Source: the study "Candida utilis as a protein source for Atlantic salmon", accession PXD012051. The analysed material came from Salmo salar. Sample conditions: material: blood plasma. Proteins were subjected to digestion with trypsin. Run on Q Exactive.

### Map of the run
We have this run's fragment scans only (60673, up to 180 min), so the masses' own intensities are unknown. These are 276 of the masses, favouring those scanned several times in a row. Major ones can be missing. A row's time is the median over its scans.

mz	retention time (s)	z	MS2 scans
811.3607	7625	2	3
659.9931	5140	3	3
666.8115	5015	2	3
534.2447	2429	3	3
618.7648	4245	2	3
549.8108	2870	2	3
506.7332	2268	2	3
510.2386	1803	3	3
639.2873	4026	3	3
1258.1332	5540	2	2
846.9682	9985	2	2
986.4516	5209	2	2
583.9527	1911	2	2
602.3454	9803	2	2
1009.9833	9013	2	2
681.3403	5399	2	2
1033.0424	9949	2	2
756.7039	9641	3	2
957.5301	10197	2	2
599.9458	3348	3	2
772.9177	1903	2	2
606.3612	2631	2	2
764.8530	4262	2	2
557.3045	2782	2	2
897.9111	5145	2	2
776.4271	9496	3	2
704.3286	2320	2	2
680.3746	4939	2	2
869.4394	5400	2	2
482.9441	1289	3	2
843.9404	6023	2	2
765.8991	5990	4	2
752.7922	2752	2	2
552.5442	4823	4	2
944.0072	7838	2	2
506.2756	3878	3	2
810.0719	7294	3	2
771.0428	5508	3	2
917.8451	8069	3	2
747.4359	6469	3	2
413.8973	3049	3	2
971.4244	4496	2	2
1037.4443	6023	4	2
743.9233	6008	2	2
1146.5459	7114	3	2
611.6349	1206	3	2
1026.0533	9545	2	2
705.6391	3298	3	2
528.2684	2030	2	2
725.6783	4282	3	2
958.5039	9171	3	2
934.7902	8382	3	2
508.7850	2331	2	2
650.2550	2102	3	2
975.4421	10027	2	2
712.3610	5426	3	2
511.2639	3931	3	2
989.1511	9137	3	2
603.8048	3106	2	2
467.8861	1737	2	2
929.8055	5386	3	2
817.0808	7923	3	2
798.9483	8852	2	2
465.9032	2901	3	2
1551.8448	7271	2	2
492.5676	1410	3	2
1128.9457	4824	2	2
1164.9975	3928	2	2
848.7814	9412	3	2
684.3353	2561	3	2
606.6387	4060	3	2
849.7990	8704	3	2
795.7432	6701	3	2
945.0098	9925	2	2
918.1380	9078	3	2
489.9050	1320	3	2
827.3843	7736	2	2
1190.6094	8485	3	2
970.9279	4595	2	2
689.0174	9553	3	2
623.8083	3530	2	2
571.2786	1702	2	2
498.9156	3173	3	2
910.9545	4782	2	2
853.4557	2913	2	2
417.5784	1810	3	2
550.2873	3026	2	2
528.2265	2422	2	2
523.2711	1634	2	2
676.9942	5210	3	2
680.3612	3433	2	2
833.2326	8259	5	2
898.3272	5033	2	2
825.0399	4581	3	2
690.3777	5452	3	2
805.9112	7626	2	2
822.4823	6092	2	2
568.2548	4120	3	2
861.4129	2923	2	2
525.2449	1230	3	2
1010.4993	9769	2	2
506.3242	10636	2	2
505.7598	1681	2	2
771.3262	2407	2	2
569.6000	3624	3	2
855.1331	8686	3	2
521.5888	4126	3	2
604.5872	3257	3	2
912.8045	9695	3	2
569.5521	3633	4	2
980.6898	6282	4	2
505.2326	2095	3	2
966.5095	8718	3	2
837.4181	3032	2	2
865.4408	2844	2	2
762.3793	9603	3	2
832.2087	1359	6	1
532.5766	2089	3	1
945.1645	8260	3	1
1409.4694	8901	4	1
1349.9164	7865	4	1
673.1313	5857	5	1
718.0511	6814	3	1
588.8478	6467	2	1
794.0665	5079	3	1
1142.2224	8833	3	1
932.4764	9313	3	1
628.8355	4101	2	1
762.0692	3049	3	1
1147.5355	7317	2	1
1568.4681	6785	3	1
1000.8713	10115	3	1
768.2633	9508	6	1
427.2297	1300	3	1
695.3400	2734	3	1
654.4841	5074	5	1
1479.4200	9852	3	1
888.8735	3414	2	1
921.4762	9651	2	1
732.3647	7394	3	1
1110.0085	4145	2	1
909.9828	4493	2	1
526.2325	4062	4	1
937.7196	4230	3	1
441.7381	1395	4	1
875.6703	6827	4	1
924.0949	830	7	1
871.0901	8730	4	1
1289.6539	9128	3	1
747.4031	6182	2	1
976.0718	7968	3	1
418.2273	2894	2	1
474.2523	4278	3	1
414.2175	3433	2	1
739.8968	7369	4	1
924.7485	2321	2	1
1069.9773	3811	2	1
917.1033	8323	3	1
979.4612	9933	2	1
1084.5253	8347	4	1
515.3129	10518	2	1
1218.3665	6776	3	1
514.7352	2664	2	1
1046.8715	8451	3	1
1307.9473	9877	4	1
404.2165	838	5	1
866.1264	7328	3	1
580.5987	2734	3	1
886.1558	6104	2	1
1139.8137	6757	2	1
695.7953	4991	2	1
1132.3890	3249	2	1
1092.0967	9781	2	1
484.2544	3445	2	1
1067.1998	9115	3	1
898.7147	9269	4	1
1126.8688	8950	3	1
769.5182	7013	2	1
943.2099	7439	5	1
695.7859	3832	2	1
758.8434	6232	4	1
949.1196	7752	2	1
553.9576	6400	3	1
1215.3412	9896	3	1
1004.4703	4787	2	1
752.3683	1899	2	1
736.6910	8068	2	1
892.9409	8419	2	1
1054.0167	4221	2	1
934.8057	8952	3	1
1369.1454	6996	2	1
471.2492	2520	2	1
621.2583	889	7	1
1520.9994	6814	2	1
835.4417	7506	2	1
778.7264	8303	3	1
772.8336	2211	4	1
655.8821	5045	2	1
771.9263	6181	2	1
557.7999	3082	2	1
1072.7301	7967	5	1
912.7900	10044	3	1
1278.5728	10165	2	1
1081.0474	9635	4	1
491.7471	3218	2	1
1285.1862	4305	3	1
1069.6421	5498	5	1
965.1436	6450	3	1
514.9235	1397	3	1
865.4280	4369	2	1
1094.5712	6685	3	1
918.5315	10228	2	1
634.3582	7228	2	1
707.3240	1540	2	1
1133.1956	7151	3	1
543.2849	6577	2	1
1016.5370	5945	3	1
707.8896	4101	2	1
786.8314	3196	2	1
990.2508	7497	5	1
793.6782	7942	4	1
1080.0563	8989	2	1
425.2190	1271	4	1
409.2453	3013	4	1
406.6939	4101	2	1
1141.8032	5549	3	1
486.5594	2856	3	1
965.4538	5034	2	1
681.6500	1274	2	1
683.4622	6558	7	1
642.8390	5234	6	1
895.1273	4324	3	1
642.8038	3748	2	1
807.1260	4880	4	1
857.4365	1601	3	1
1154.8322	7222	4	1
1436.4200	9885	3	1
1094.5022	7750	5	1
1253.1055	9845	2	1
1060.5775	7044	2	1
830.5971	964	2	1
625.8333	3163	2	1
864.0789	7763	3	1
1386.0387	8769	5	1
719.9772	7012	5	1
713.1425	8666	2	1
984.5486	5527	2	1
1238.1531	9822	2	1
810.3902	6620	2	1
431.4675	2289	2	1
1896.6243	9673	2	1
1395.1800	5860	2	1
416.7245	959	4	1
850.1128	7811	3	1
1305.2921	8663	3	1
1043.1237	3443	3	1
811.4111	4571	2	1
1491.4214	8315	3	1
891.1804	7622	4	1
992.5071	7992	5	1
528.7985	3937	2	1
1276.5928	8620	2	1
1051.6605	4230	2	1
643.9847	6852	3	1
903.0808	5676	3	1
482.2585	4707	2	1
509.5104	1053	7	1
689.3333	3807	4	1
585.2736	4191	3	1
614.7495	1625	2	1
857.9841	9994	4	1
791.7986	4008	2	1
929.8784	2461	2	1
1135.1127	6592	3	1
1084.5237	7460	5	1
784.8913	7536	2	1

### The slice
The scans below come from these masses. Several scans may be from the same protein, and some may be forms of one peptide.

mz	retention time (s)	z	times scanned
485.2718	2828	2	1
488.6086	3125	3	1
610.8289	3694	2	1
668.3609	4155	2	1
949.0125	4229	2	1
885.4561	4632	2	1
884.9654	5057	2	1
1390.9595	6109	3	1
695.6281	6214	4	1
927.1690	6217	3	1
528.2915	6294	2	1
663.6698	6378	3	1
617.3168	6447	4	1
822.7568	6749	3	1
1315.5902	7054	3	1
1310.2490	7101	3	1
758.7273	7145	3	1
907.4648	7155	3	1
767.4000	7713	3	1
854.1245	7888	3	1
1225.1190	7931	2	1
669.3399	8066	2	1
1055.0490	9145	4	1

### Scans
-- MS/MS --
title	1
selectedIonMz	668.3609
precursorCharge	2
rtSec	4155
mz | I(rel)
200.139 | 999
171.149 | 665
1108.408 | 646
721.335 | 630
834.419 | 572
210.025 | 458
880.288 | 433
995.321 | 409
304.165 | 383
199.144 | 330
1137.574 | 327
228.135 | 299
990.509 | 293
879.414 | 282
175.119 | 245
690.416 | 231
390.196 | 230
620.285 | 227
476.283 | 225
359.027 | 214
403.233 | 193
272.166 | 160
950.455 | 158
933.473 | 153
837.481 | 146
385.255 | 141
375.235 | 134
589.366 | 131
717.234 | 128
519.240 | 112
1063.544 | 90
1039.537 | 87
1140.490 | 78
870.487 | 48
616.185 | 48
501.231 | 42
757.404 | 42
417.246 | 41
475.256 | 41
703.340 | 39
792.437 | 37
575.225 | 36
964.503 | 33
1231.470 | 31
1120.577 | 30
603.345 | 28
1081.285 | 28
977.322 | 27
Peak assignments:
a2+	171.149
b2+	199.144
int(VFG)	304.165
a4+	375.235
y3+	390.196
b4+	403.233
int(FGVI)	417.246
y4-H2O+	501.231
y4+	519.240
y5+	620.285
y6+	721.335
y7+	834.419
y9+	990.509
y10+	1137.574
Possible sequences: {"VVFGVITTENEK": "99%"}

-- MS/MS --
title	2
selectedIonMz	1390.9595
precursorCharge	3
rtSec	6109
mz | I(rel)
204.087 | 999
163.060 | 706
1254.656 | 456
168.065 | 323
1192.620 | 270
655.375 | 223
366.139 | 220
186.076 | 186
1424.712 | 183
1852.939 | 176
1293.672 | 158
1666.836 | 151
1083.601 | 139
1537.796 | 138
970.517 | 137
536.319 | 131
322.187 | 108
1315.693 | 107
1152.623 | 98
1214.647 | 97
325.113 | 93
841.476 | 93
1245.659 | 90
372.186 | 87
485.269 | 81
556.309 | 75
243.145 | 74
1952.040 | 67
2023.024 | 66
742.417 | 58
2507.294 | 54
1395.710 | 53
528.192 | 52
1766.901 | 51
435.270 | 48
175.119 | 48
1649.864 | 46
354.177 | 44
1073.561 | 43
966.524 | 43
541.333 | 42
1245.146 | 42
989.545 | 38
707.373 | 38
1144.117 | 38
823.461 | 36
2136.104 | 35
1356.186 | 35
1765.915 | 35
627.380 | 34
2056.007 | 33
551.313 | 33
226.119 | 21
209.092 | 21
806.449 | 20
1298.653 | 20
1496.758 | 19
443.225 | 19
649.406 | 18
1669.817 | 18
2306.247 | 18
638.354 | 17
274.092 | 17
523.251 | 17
Peak assignments:
HexNAc-2H2O oxonium	168.065
y1+	175.119
HexNAc-H2O oxonium	186.076
HexNAc oxonium	204.087
b2-NH3+	226.119
b2+	243.145
y2+	322.187
b3-H2O+	354.177
HexHexNAc oxonium	366.139
b3+	372.186
y3+	435.270
b4+	485.269
Hex2HexNAc oxonium	528.192
y4+	536.319
b5+	556.309
a6+	627.380
b6-NH3+	638.354
y5+	649.406
b6+	655.375
b7+	742.417
b8-H2O+	823.461
b8+	841.476
b9+	970.517
y8+	989.545
y9-NH3+	1073.561
b10+	1083.601
Y0++	1152.623
b11+	1214.647
b12-NH3+	1298.653
b12+	1315.693
b13-NH3+	1395.710
y14+	1649.864
b17-NH3+	1852.939
Y1+	2507.294
Possible sequences: {"NKEIAVSVEIMTPEN[Glycan:HexNAc2Hex9]ITIFR via the M+2 peak": "90%"}

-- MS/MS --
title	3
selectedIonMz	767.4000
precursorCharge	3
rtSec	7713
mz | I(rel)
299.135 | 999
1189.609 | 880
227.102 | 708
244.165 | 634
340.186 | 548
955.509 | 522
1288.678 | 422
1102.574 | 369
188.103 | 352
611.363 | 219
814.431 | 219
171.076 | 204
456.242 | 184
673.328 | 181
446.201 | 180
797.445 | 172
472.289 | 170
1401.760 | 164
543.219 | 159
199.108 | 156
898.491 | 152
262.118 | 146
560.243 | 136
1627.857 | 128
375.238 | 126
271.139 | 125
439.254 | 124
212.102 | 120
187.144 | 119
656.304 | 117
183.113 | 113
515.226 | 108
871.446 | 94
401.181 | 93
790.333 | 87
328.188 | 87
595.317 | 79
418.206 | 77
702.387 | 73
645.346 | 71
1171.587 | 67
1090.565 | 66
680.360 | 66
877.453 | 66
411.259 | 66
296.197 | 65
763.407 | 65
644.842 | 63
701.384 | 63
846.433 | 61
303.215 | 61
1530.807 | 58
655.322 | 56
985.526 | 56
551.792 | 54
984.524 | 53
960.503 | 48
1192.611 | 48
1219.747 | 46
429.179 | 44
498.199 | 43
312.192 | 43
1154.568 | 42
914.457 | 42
Peak assignments:
b2+	171.076
int(PE-CO)	199.108
int(PE)	227.102
int(FN)	262.118
a3+	271.139
b3+	299.135
int(LPE)	340.186
y3+	375.238
a4+	418.206
b4-NH3+	429.179
int(PEIV)	439.254
b4+	446.201
b5-NH3+	543.219
y9++	551.792
b5+	560.243
y5+	611.363
y11++	644.842
y11++ isotope	645.346
b6-H2O+	655.322
b6-NH3+	656.304
b6+	673.328
y12++	701.384
y6+	797.445
y14++	814.431
y7+	898.491
y8+	955.509
y9+	1102.574
y10+	1189.609
y11+	1288.678
y12+	1401.760
y13+	1530.807
y14+	1627.857
Possible sequences: {"[Delta:H(2)C(2)]-SGQFNLPEIVSFGTWHVVTR": "75%"}

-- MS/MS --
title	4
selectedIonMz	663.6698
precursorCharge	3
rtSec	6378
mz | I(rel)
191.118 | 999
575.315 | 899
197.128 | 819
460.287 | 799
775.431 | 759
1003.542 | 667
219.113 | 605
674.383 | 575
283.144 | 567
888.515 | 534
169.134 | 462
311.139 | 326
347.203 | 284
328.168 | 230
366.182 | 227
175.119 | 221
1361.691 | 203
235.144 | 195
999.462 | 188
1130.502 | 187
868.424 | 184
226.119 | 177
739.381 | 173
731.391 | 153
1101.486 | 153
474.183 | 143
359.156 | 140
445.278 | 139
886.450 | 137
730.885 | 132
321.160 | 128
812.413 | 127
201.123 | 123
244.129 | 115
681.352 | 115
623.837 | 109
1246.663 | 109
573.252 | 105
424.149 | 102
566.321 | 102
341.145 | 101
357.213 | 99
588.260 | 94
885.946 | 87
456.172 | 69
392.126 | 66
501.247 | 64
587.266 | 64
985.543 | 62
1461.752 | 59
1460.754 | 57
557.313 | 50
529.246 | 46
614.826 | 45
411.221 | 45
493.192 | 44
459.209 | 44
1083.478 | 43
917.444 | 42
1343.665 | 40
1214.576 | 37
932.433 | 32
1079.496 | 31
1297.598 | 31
Peak assignments:
y1+	175.119
a2+	191.118
int(TV)	201.123
b2+	219.113
int(DK)	244.129
int(FY-CO)	283.144
int(FY)	311.139
y3+	347.203
int(KDL)	357.213
int(DDK)	359.156
b3+	366.182
y4+	460.287
int(DDKD)	474.183
int(YVDD)	493.192
a4+	501.247
b4+	529.246
y10++	566.321
y5+	575.315
y11-H2O++	614.826
y11++	623.837
y6+	674.383
y12++	681.352
y13++	730.885
y13++ isotope	731.391
y7+	775.431
y14++	812.413
y15++	885.946
y15++ isotope	886.450
y8+	888.515
y9+	1003.542
b9-H2O+	1083.478
b9+	1101.486
b10+	1214.576
y11+	1246.663
y12+	1361.691
y13+	1460.754
y13+ isotope	1461.752
Possible sequences: {"AFFYVDDKDLTVDITAR": "99%"}

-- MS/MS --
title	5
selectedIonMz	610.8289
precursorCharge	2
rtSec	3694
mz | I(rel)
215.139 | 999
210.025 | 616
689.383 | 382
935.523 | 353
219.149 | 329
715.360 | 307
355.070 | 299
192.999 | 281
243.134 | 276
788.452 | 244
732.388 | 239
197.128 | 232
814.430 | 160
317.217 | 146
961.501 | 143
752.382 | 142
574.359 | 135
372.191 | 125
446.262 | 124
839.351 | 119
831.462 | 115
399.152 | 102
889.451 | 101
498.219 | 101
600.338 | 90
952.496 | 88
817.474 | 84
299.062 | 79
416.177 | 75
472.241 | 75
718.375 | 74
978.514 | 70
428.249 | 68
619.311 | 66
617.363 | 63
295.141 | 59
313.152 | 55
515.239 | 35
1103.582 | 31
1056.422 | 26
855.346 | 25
Peak assignments:
a2+	215.139
b2+	243.134
y3+	317.217
b3-H2O+	372.191
int(DK[Carbamyl]E)	416.177
y4-H2O+	428.249
y4+	446.262
y5-NH3+	600.338
y5+	617.363
y6-NH3+	715.360
y6+	732.388
y7-NH3+	814.430
y7+	831.462
y8-NH3+	961.501
y8+	978.514
Possible sequences: {"EIFVDK[Carbamyl]EVAK": "85%"}

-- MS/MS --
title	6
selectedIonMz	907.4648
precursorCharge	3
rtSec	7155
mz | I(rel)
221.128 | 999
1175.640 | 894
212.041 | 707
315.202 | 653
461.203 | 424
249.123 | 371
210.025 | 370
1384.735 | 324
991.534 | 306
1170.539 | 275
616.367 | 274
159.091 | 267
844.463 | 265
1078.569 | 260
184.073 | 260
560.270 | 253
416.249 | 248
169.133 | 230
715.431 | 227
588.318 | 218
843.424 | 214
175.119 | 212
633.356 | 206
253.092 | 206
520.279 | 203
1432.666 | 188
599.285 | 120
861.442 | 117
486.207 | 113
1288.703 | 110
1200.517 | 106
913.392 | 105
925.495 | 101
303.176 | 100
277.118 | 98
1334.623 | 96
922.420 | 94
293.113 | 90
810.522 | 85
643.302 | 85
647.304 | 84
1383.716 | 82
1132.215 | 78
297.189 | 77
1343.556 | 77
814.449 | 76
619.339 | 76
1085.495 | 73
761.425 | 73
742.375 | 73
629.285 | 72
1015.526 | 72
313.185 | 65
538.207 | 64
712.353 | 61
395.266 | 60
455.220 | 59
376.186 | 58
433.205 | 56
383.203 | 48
Peak assignments:
a2+	221.128
b2+	249.123
int(FE)	277.118
int(EY)	293.113
y3-H2O+	297.189
y3+	315.202
int(FEV)	376.186
y4+	416.249
int(PSFE)	461.203
int(VKEY)	520.279
b5+	538.207
int(PSFEV)	560.270
y11++	588.318
y6+	616.367
int(PSFEVS)	647.304
y7+	715.431
y8+	844.463
b8+	913.392
y9+	991.534
y10+	1078.569
b10+	1170.539
y11+	1175.640
y12+	1288.703
b12+	1432.666
Possible sequences: {"TFSSDFEVKEYVLPSFEVSLTPAK": "99%"}

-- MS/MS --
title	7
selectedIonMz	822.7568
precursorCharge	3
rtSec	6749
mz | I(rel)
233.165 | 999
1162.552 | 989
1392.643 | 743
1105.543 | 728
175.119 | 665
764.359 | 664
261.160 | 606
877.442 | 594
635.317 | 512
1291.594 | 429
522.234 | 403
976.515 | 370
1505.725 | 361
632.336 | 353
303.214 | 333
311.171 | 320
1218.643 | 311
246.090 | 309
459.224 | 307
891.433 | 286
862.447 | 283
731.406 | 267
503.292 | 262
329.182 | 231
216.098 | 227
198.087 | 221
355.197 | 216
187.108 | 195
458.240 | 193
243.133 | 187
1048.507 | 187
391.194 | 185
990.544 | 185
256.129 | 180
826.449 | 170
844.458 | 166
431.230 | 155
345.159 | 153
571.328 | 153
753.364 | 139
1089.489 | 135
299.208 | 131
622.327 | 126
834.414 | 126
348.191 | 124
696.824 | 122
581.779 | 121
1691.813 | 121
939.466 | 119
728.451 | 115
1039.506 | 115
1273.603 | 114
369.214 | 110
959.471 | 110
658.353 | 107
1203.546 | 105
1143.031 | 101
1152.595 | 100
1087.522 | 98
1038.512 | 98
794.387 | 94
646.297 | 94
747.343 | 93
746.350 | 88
Peak assignments:
y1+	175.119
int(SV)	187.108
b2-H2O+	198.087
b2+	216.098
int(IF-CO)	233.165
int(IF)	261.160
y2+	303.214
b3-H2O+	311.171
b3+	329.182
int(SIF)	348.191
b4-H2O+	458.240
b4-NH3+	459.224
y4+	503.292
b5-H2O+	571.328
y11++	581.779
y5+	632.336
y12++	646.297
b6-H2O+	658.353
y13++	696.824
y6+	731.406
y14++	753.364
y15-NH3++	794.387
b8-H2O+	844.458
y7+	862.447
y18++	939.466
y9+	1048.507
y10-H2O+	1087.522
y11+	1162.552
y12+	1291.594
y13+	1392.643
y14+	1505.725
y16+	1691.813
Possible sequences: {"QSIFISVSVLTEGGGEMVEAEKR": "99%"}

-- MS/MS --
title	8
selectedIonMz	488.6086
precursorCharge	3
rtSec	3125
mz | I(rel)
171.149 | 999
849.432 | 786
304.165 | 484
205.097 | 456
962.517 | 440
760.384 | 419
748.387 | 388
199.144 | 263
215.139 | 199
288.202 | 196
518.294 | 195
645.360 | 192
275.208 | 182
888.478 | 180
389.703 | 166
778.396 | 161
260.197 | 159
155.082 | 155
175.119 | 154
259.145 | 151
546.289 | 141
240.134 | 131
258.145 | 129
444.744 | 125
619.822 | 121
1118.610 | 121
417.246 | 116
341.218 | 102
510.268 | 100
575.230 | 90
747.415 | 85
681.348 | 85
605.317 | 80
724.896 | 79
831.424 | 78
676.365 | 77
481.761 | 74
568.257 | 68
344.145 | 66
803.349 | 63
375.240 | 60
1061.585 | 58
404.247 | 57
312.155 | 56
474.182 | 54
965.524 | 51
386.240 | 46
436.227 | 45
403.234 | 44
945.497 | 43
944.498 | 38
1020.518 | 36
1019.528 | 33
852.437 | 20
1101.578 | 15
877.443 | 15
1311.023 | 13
Against scan 1, this peptide measures about 128.10 Da heavier. Shared peaks include scan 1's b2+ and b4+. Shifted by that mass: that scan's y3+ to 518.294 (y4+ here), y5+ to 748.387 (y6+ here), y6+ to 849.432 (y7+ here), y7+ to 962.517 (y8+ here), y9+ to 1118.610 (y10+ here).
Peak assignments:
a2+	171.149
b2+	199.144
int(FG)	205.097
int(IT)	215.139
int(EK-H2O)	240.134
int(EK)	258.145
y2+	275.208
int(VFG)	304.165
a4+	375.240
y3-H2O+	386.240
b4+	403.234
y3+	404.247
int(TENE)	474.182
y8++	481.761
y4+	518.294
y6+	748.387
y7-H2O+	831.424
y7+	849.432
y8-H2O+	944.498
y8-NH3+	945.497
y8+	962.517
y9+	1061.585
y10-NH3+	1101.578
y10+	1118.610
Possible sequences: {"VVFGVITTENEKK": "99%"}

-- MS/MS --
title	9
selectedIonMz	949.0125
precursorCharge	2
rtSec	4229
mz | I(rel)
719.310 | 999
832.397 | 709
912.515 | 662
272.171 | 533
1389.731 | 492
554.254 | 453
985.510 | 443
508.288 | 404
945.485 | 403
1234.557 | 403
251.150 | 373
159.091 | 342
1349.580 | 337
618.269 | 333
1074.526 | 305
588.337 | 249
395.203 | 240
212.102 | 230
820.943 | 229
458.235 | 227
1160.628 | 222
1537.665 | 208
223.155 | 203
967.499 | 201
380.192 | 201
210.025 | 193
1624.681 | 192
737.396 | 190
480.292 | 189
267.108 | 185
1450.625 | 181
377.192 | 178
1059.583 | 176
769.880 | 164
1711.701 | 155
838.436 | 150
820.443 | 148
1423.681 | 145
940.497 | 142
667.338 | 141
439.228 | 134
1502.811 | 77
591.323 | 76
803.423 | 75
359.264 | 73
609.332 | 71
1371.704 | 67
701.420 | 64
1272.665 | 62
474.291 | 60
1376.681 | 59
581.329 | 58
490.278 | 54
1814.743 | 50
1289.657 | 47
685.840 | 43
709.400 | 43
Peak assignments:
y3+	359.264
b3-H2O+	377.192
int(EHI)	380.192
b3+	395.203
int(PNIN)	439.228
y4+	474.291
a4+	480.292
b4-H2O+	490.278
b4+	508.288
int(PNIND)	554.254
y5+	588.337
b5-H2O+	591.323
b5+	609.332
int(PNINDL)	667.338
y6+	701.420
a6+	709.400
b6+	737.396
b13++	769.880
y14++	820.443
y14++ isotope	820.943
b7+	838.436
y8+	912.515
parent-NH3++	940.497
b8-H2O+	967.499
b8+	985.510
y9+	1059.583
y10+	1160.628
y12+	1389.731
y13+	1502.811
Possible sequences: {"KEHITQTFPNINDLVK": "99%"}

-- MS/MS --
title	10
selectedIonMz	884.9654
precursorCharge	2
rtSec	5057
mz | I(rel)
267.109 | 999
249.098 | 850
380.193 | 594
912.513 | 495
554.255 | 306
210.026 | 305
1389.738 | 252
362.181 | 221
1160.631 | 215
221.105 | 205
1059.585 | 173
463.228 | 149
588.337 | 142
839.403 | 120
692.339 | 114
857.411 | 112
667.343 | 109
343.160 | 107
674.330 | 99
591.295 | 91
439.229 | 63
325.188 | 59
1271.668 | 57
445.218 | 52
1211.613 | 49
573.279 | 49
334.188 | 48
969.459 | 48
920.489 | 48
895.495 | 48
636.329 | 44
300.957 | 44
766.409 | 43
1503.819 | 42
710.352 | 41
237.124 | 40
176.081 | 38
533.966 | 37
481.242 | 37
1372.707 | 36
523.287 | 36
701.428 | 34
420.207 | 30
Relative to scan 9, this peptide measures about 128.09 Da lighter. Shared peaks include that scan's y5+, y6+, y8+, y9+, y10+ and y12+. Moved by the same mass: scan 9's b3+ to 267.109 (b2+ here), b4+ to 380.193 (b3+ here), b5+ to 481.242 (b4+ here), b7+ to 710.352 (b6+ here), b8+ to 857.411 (b7+ here).
Peak assignments:
b2-H2O+	249.098
b2+	267.109
int(PNI)	325.188
int(IND)	343.160
b3-H2O+	362.181
b3+	380.193
b7-H2O++	420.207
int(PNIN)	439.229
b4-H2O+	463.228
b4+	481.242
int(PNIND)	554.255
y5+	588.337
b10++	591.295
y11-NH3++	636.329
int(PNINDL)	667.343
b6-H2O+	692.339
y6+	701.428
b6+	710.352
b7-H2O+	839.403
b7+	857.411
y8-NH3+	895.495
y8+	912.513
y9+	1059.585
y10+	1160.631
y11-NH3+	1271.668
y12-NH3+	1372.707
y12+	1389.738
Possible sequences: {"EHITQTFPNINDLVK": "99%"}

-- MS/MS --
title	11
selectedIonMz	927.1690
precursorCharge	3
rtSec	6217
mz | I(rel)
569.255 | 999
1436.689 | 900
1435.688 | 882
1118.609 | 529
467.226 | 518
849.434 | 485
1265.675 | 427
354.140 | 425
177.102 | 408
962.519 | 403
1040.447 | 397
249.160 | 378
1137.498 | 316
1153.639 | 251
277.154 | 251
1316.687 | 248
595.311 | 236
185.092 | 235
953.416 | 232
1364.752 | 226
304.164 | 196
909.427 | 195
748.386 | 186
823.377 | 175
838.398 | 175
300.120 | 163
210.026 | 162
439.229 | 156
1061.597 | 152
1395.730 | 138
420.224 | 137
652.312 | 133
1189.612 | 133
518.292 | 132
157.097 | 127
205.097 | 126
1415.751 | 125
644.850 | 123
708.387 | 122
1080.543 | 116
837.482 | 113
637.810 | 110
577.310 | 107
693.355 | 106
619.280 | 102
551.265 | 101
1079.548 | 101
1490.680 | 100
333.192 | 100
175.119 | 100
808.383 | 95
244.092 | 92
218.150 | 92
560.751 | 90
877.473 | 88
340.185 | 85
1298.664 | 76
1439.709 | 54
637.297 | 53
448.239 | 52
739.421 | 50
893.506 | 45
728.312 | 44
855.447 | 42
Compared with scan 8, this peptide measures about 1315.68 Da heavier. Shared peaks include scan 8's y4+, y6+, y7+, y8+, y9+ and y10+.
Peak assignments:
a2+	249.160
b2+	277.154
b5-H2O++	304.164
y4+	518.292
b11++	577.310
b13++	708.387
y6+	748.386
b7+	837.482
y7+	849.434
y8+	962.519
y9+	1061.597
y10+	1118.609
b11+	1153.639
y11+	1265.675
b12-H2O+	1298.664
b12+	1316.687
y12+	1364.752
b13+	1415.751
Possible sequences: {"YLYGKIVTGTGYVVFGVITTENEKK": "99%"}

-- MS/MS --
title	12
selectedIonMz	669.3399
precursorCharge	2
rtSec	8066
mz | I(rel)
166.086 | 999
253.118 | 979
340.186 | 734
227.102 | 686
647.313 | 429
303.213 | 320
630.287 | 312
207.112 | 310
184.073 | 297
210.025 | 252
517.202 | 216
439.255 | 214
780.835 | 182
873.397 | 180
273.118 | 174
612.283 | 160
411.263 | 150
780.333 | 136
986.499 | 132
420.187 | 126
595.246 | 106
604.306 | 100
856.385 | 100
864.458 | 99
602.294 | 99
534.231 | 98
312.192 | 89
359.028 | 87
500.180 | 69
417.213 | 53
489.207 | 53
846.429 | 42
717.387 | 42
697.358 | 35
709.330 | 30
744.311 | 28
Peak assignments:
y1+	166.086
int(PE)	227.102
y2+	253.118
b3+	273.118
int(LPE)	340.186
b4+	420.187
int(PEIV)	439.255
b5-NH3+	517.202
b5+	534.231
b6-NH3+	630.287
b6+	647.313
b8-NH3+	856.385
b9+	986.499
Possible sequences: {"SGQFNLPEIVSF": "99%"}

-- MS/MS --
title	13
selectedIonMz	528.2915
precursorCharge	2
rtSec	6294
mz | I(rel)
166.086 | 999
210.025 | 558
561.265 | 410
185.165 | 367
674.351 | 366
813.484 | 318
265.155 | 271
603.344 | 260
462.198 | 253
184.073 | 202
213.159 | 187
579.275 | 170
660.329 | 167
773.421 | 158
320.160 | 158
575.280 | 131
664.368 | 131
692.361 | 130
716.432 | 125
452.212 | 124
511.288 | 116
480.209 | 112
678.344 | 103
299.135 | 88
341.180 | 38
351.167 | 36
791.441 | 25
Peak assignments:
y1+	166.086
a2+	185.165
b2+	213.159
y2+	265.155
int(GYV)	320.160
b6-H2O+	511.288
a7+	664.368
b7-H2O+	674.351
b7+	692.361
b8-H2O+	773.421
Possible sequences: {"IVTGTGYVVF": "85%"}

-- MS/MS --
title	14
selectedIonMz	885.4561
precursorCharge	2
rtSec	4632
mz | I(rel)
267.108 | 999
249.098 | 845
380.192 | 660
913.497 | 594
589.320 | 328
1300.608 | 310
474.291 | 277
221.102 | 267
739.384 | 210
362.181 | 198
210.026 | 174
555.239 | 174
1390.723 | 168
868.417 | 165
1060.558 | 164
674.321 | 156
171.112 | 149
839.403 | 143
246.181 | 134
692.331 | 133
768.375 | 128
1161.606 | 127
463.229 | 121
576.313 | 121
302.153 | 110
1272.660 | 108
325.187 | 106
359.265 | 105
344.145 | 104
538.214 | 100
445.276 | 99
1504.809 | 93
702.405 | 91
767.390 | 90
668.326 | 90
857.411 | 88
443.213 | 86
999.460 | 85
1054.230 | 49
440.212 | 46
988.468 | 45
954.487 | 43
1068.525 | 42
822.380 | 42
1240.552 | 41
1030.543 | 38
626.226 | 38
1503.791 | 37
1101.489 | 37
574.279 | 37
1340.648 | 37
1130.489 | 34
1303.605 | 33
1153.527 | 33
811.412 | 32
Compared with scan 10, this peptide measures about 0.98 Da heavier. The peaks in common include scan 10's b2+, b3+ and b7+. Moved by the same mass: that scan's y5+ to 589.320, y6+ to 702.405, y8+ to 913.497, y9+ to 1060.558, y10+ to 1161.606.
Peak assignments:
y2+	246.181
b2-H2O+	249.098
b2+	267.108
int(PNI)	325.187
int(IN[Deamidated]D)	344.145
y3+	359.265
b3-H2O+	362.181
b3+	380.192
int(PNIN[Deamidated])	440.212
int(N[Deamidated]DLV)	443.213
b4-H2O+	463.229
y4+	474.291
int(PNIN[Deamidated]D)	555.239
y5+	589.320
int(PNIN[Deamidated]DL)	668.326
b6-H2O+	692.331
y6+	702.405
b7-H2O+	839.403
b7+	857.411
y8+	913.497
y9+	1060.558
b9+	1068.525
y10+	1161.606
y11-NH3+	1272.660
y12+	1390.723
y13+	1503.791
Possible sequences: {"EHITQTFPNIN[Deamidated]DLVK": "99%"}

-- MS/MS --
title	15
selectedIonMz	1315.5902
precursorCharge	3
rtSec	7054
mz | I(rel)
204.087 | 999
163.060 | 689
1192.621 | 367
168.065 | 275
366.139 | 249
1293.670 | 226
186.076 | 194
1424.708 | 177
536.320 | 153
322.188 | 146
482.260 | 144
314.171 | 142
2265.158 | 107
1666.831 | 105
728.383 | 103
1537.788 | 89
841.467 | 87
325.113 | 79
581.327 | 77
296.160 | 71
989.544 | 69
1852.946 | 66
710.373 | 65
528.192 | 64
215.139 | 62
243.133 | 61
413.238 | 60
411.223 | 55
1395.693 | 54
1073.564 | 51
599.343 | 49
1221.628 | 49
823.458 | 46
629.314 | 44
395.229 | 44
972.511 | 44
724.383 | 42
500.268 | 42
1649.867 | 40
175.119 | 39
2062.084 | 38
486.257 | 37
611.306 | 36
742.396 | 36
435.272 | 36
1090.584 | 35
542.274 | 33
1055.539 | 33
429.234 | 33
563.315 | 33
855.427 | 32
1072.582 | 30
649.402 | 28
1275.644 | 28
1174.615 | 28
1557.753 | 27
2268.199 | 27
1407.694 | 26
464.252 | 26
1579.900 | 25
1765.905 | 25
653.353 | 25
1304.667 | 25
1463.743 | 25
Peak assignments:
HexNAc-2H2O oxonium	168.065
y1+	175.119
HexNAc-H2O oxonium	186.076
HexNAc oxonium	204.087
a2+	215.139
b2+	243.133
b3-H2O+	296.160
b3+	314.171
y2+	322.188
HexHexNAc oxonium	366.139
b4-H2O+	395.229
b4+	413.238
int(SVEI)	429.234
y3+	435.272
b5-H2O+	482.260
b5+	500.268
Hex2HexNAc oxonium	528.192
y4+	536.320
b6-H2O+	581.327
b6+	599.343
y5+	649.402
b7-H2O+	710.373
b7+	728.383
b8-H2O+	823.458
b8+	841.467
b9+	972.511
y8+	989.544
b10-H2O+	1055.539
y9-H2O+	1072.582
b10+	1073.564
y9+	1090.584
y10+	1221.628
b13-H2O+	1395.693
y12+	1463.743
y14+	1649.867
Y0+	2062.084
Y1+	2265.158
Possible sequences: {"EIAVSVEIMTPENITIFR plus an N-glycan near 1882 Da; its composition is open, taking the precursor as the M+1 isotope peak": "90%"}

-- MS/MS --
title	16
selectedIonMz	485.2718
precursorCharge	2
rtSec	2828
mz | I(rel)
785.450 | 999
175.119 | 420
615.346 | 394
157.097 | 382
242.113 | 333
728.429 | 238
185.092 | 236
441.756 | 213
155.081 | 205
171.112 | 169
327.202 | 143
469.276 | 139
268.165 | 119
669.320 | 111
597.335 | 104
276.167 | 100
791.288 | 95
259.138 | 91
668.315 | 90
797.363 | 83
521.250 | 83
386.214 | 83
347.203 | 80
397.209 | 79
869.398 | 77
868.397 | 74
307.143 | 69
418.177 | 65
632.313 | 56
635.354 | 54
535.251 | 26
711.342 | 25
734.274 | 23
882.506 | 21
Peak assignments:
int(PG)	155.081
a2+	157.097
int(GL)	171.112
y1+	175.119
b2+	185.092
b3+	242.113
y2-NH3+	259.138
int(PGL)	268.165
y2+	276.167
int(PGLE)	397.209
y8++	441.756
y4-NH3+	469.276
y5-H2O+	597.335
y5+	615.346
y6+	728.429
y7+	785.450
y8+	882.506
Possible sequences: {"SPGLEPLTR": "99%"}

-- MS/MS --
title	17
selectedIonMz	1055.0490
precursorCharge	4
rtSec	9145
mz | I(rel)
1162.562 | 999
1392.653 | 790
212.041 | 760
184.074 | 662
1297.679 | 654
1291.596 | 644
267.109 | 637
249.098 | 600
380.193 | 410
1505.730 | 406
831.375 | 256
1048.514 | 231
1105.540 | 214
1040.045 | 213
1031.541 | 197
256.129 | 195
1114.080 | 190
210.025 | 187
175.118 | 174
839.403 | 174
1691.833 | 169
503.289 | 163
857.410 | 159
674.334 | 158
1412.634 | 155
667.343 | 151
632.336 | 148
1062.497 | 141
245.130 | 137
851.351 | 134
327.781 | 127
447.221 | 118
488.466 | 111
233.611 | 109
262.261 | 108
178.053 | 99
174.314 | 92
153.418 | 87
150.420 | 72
Peak assignments:
y1+	175.118
int(FP)	245.130
b2-H2O+	249.098
b2+	267.109
b3+	380.193
y4+	503.289
y5+	632.336
int(PNINDL)	667.343
b7-H2O+	839.403
b7+	857.410
b18-NH3++	1031.541
b18++	1040.045
y9+	1048.514
y10+	1105.540
y11+	1162.562
y12+	1291.596
y24++	1297.679
y13+	1392.653
y14+	1505.730
y16+	1691.833
Possible sequences: {"EHITQTFPNINDLVKQSIFISVSVLTEGGGEMVEAEKR via the M+1 peak": "85%"}

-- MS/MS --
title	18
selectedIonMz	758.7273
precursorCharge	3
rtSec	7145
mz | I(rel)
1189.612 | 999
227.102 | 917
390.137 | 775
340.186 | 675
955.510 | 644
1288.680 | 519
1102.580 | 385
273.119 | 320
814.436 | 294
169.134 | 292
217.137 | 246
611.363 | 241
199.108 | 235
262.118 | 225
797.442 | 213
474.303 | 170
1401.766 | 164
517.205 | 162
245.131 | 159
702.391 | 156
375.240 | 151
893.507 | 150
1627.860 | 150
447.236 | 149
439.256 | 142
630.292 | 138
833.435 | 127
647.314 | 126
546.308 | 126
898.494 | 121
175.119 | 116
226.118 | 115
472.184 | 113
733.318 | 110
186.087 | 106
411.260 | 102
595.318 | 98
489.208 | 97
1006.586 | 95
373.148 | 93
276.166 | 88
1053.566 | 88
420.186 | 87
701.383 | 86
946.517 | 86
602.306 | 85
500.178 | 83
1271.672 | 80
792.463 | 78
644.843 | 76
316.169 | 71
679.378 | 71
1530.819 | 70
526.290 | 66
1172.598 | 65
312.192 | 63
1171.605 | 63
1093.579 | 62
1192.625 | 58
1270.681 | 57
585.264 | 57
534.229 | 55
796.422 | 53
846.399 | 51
Against scan 12, this peptide measures about 936.49 Da heavier. The peaks in common include scan 12's b3+, b4+, b5+ and b6+. Shifted by that mass: scan 12's y1+ to 1102.580 (y9+ here), y2+ to 1189.612 (y10+ here).
Peak assignments:
y1+	175.119
int(GQ)	186.087
int(PE-CO)	199.108
int(PE)	227.102
int(FN)	262.118
b3+	273.119
y2+	276.166
int(LPE)	340.186
y3+	375.240
b4+	420.186
int(PEIV)	439.256
y4+	474.303
b5-NH3+	517.205
int(PEIVS)	526.290
b5+	534.229
y5+	611.363
b6-NH3+	630.292
y11++	644.843
b6+	647.314
y12++	701.383
y6+	797.442
y14++	814.436
y7+	898.494
y8+	955.510
y9+	1102.580
y10-H2O+	1171.605
b11+	1172.598
y10+	1189.612
y11-H2O+	1270.681
y11+	1288.680
y12+	1401.766
y13+	1530.819
y14+	1627.860
Possible sequences: {"SGQFNLPEIVSFGTWHVVTR": "99%"}

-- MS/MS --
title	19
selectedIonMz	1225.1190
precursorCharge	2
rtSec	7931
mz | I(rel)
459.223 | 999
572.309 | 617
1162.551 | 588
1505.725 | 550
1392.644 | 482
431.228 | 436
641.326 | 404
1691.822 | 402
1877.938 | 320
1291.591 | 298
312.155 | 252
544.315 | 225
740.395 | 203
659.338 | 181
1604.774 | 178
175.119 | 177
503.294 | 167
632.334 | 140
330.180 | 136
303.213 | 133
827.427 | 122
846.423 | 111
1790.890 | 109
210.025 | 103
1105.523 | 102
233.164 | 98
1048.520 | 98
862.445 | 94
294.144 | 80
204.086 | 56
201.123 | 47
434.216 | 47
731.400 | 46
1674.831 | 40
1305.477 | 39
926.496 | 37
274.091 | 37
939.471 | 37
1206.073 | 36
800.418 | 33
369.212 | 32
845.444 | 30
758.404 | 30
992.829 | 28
Relative to scan 7, the neutral mass is about 17.03 Da lighter. Recurring here: that scan's y7+, y9+, y11+, y12+, y13+, y14+, y16+ and y18++. Shifted by that mass: scan 7's b3+ to 312.155.
Peak assignments:
y1+	175.119
int(SI)	201.123
b3-H2O+	294.144
y2+	303.213
b3+	312.155
a4+	431.228
b4+	459.223
y4+	503.294
a5+	544.315
b5+	572.309
y5+	632.334
b6-H2O+	641.326
b6+	659.338
y6+	731.400
b7-H2O+	740.395
b7+	758.404
b8-H2O+	827.427
b8+	845.444
y16++	846.423
y7+	862.445
b9-H2O+	926.496
y18++	939.471
y9+	1048.520
y10+	1105.523
y11+	1162.551
y12+	1291.591
y13+	1392.644
y14+	1505.725
y15+	1604.774
y16+	1691.822
y17+	1790.890
y18+	1877.938
Possible sequences: {"[Gln->pyro-Glu]-QSIFISVSVLTEGGGEMVEAEKR": "99%"}

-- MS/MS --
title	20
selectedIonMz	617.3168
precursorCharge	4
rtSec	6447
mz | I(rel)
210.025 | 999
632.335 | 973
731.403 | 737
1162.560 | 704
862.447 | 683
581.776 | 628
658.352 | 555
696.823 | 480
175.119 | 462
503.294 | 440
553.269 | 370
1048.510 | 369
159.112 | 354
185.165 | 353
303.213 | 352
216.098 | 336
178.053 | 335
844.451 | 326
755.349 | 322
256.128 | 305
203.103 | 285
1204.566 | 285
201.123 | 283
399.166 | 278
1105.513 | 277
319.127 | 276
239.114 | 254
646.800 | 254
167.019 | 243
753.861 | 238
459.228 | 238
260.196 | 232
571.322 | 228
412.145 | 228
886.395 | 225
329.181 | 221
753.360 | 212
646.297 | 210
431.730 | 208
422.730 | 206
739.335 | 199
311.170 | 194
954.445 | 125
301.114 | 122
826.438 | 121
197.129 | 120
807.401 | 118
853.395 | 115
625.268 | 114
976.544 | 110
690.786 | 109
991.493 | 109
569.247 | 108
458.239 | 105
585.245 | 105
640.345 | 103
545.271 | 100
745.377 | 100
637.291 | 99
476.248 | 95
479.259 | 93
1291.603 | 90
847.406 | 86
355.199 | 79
Same neutral mass as scan 7, at another charge, but 5 min earlier. Shared peaks include that scan's y7+, y9+, y11+, y11++, y12+, y12++, y13++ and y14++.
Peak assignments:
y1+	175.119
int(SI)	201.123
b2+	216.098
int(EGGG)	301.114
y2+	303.213
b3-H2O+	311.170
b3+	329.181
y7++	431.730
b4-H2O+	458.239
b4-NH3+	459.228
b4+	476.248
y4+	503.294
y10++	553.269
b5-H2O+	571.322
y11++	581.776
y5+	632.335
y12-H2O++	637.291
y12++	646.297
y12++ isotope	646.800
b6-H2O+	658.352
y13++	696.823
y6+	731.403
y14++	753.360
y14++ isotope	753.861
b8-H2O+	844.451
y7+	862.447
y8+	991.493
y9+	1048.510
y10+	1105.513
y11+	1162.560
y12+	1291.603
Possible sequences: {"QSIFISVSVLTEGGGEMVEAEKR": "99%"}

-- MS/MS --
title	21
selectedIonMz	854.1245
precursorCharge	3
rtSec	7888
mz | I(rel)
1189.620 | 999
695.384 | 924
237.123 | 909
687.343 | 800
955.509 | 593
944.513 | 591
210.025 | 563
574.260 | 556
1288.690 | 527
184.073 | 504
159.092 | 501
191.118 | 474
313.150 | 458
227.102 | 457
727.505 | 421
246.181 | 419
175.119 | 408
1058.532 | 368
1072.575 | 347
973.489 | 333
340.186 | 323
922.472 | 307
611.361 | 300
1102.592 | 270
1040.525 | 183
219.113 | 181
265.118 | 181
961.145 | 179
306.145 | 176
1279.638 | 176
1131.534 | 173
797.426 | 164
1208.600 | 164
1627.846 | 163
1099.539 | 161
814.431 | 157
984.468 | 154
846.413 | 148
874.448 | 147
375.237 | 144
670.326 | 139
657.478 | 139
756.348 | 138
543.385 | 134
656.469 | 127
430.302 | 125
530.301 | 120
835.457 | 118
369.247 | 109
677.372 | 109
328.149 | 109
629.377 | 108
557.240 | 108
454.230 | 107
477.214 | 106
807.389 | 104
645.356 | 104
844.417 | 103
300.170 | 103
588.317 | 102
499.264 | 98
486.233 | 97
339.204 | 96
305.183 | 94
Peak assignments:
immonium W	159.092
y1+	175.119
int(FGT)	306.145
int(LPE)	340.186
y3+	375.237
int(NLPE)	454.230
y5+	611.361
b7-NH3+	687.343
y6+	797.426
y14++	814.431
y8+	955.509
y9+	1102.592
y10+	1189.620
y11+	1288.690
y14+	1627.846
Possible sequences: {"GVKSGQFNLPEIVSFGTWHVVTR via the M+2 peak": "90%"}

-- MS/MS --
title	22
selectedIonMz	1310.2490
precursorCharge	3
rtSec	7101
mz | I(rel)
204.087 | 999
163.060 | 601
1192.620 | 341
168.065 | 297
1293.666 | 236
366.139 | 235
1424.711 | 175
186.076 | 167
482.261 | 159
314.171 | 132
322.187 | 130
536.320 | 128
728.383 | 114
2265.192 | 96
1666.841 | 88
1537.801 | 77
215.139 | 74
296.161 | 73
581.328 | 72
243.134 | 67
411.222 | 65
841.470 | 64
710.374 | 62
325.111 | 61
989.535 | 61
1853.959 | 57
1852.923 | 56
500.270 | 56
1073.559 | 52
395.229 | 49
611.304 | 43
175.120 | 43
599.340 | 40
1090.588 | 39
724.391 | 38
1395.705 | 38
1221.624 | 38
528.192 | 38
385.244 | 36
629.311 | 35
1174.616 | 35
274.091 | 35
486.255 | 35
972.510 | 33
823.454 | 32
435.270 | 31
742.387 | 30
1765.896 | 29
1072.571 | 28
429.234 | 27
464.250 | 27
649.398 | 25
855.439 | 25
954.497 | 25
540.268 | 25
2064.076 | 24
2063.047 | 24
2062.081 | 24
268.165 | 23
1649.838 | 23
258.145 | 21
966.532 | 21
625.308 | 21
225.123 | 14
Peak assignments:
HexNAc-2H2O oxonium	168.065
y1+	175.120
HexNAc-H2O oxonium	186.076
HexNAc oxonium	204.087
a2+	215.139
b2-H2O+	225.123
b2+	243.134
int(AVS)	258.145
b3-H2O+	296.161
b3+	314.171
y2+	322.187
HexHexNAc oxonium	366.139
b4-H2O+	395.229
int(SVEI)	429.234
y3+	435.270
b5-H2O+	482.261
b5+	500.270
Hex2HexNAc oxonium	528.192
y4+	536.320
b6-H2O+	581.328
b6+	599.340
y5+	649.398
b7-H2O+	710.374
b7+	728.383
b8-H2O+	823.454
b8+	841.470
b9-H2O+	954.497
b9+	972.510
y8+	989.535
y9-H2O+	1072.571
b10+	1073.559
y9+	1090.588
y10+	1221.624
y14+	1649.838
Y0+	2062.081
Y1+	2265.192
Possible sequences: {"EIAVSVEIMTPEN[Glycan:HexNAc2Hex9]ITIFR via the M+2 peak": "90%"}

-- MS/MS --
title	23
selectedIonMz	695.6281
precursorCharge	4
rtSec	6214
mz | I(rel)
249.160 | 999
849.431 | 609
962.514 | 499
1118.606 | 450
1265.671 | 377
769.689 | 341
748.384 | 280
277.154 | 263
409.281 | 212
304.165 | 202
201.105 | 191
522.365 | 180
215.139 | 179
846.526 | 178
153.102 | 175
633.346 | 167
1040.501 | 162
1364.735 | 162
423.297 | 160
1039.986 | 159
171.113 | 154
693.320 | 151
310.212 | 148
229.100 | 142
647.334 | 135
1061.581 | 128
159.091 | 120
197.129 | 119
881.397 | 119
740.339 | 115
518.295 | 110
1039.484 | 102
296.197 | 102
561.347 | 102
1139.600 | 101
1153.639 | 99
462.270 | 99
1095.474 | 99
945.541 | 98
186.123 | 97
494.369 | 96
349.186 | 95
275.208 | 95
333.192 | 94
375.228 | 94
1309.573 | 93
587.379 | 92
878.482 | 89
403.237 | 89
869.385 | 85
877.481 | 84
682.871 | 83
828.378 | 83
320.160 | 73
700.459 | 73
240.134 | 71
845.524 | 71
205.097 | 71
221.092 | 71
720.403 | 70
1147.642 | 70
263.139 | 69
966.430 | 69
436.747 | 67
The same neutral mass as scan 11, in a different charge state and at about the same time. The peaks in common include scan 11's y4+, y6+, y7+, y8+, y9+, y10+, y11+ and y12+.
Peak assignments:
int(GK)	186.123
int(IT-H2O)	197.129
int(FG)	205.097
int(IT)	215.139
int(YG)	221.092
a2+	249.160
int(YV)	263.139
y2+	275.208
b2+	277.154
b5-H2O++	304.165
int(GYV)	320.160
int(YGK)	349.186
int(VVFG)	403.237
int(LYGK)	462.270
y4+	518.295
y11++	633.346
y5+	647.334
y12++	682.871
b6-H2O+	720.403
y6+	748.384
y7+	849.431
y8+	962.514
y9+	1061.581
y10+	1118.606
y11+	1265.671
y12+	1364.735
Possible sequences: {"YLYGKIVTGTGYVVFGVITTENEKK": "99%"}

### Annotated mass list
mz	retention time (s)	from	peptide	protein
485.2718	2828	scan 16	SPGLEPLTR	Complement C3 (A0A1S3QRL5)
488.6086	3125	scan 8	VVFGVITTENEKK	Complement C3 (A0A1S3QRL5)
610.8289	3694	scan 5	EIFVDK[Carbamyl]EVAK	Complement C3 (A0A1S3QRL5)
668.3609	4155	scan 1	VVFGVITTENEK	Complement C3 (A0A1S3QRL5)
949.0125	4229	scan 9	KEHITQTFPNINDLVK	Complement C3 (A0A1S3QRL5)
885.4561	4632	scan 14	EHITQTFPNIN[Deamidated]DLVK	Complement C3 (A0A1S3QRL5)
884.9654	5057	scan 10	EHITQTFPNINDLVK	Complement C3 (A0A1S3QRL5)
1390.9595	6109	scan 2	NKEIAVSVEIMTPEN[Glycan:HexNAc2Hex9]ITIFR via the M+2 peak	Complement C3 (A0A1S3QRL5)
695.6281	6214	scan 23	YLYGKIVTGTGYVVFGVITTENEKK	Complement C3 (A0A1S3QRL5)
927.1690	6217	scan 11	YLYGKIVTGTGYVVFGVITTENEKK	Complement C3 (A0A1S3QRL5)
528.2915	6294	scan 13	IVTGTGYVVF	Complement C3 (A0A1S3QRL5)
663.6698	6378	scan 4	AFFYVDDKDLTVDITAR	Complement C3 (A0A1S3QRL5)
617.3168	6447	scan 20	QSIFISVSVLTEGGGEMVEAEKR	Complement C3 (A0A1S3QRL5)
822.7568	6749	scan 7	QSIFISVSVLTEGGGEMVEAEKR	Complement C3 (A0A1S3QRL5)
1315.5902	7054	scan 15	EIAVSVEIMTPENITIFR plus an N-glycan near 1882 Da; its composition is open, taking the precursor as the M+1 isotope peak	Complement C3 (A0A1S3QRL5)
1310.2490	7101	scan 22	EIAVSVEIMTPEN[Glycan:HexNAc2Hex9]ITIFR via the M+2 peak	Complement C3 (A0A1S3QRL5)
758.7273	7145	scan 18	SGQFNLPEIVSFGTWHVVTR	Complement C3 (A0A1S3QRL5)
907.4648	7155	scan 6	TFSSDFEVKEYVLPSFEVSLTPAK	Complement C3 (A0A1S3QRL5)
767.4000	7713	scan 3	[Delta:H(2)C(2)]-SGQFNLPEIVSFGTWHVVTR (uncertain)	Complement C3 (A0A1S3QRL5), if the peptide is right
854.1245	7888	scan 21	GVKSGQFNLPEIVSFGTWHVVTR via the M+2 peak	Complement C3 (A0A1S3QRL5)
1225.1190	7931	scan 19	[Gln->pyro-Glu]-QSIFISVSVLTEGGGEMVEAEKR	Complement C3 (A0A1S3QRL5)
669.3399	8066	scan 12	SGQFNLPEIVSF	Complement C3 (A0A1S3QRL5)
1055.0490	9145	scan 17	EHITQTFPNINDLVKQSIFISVSVLTEGGGEMVEAEKR via the M+1 peak	Complement C3 (A0A1S3QRL5)

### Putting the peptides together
- Scans 1, 2, 4, 5, 6, 7, 8, 9, 10, 11, 12, 13, 14, 15, 16, 17, 18, 19, 20, 21, 22 and 23: 17 peptides of Complement C3 (LOC106595495, A0A1S3QRL5). These scans cover residues 156-194, 202-224, 232-297 and 319-357 of its 1664 residues. Scan 3 may belong here too.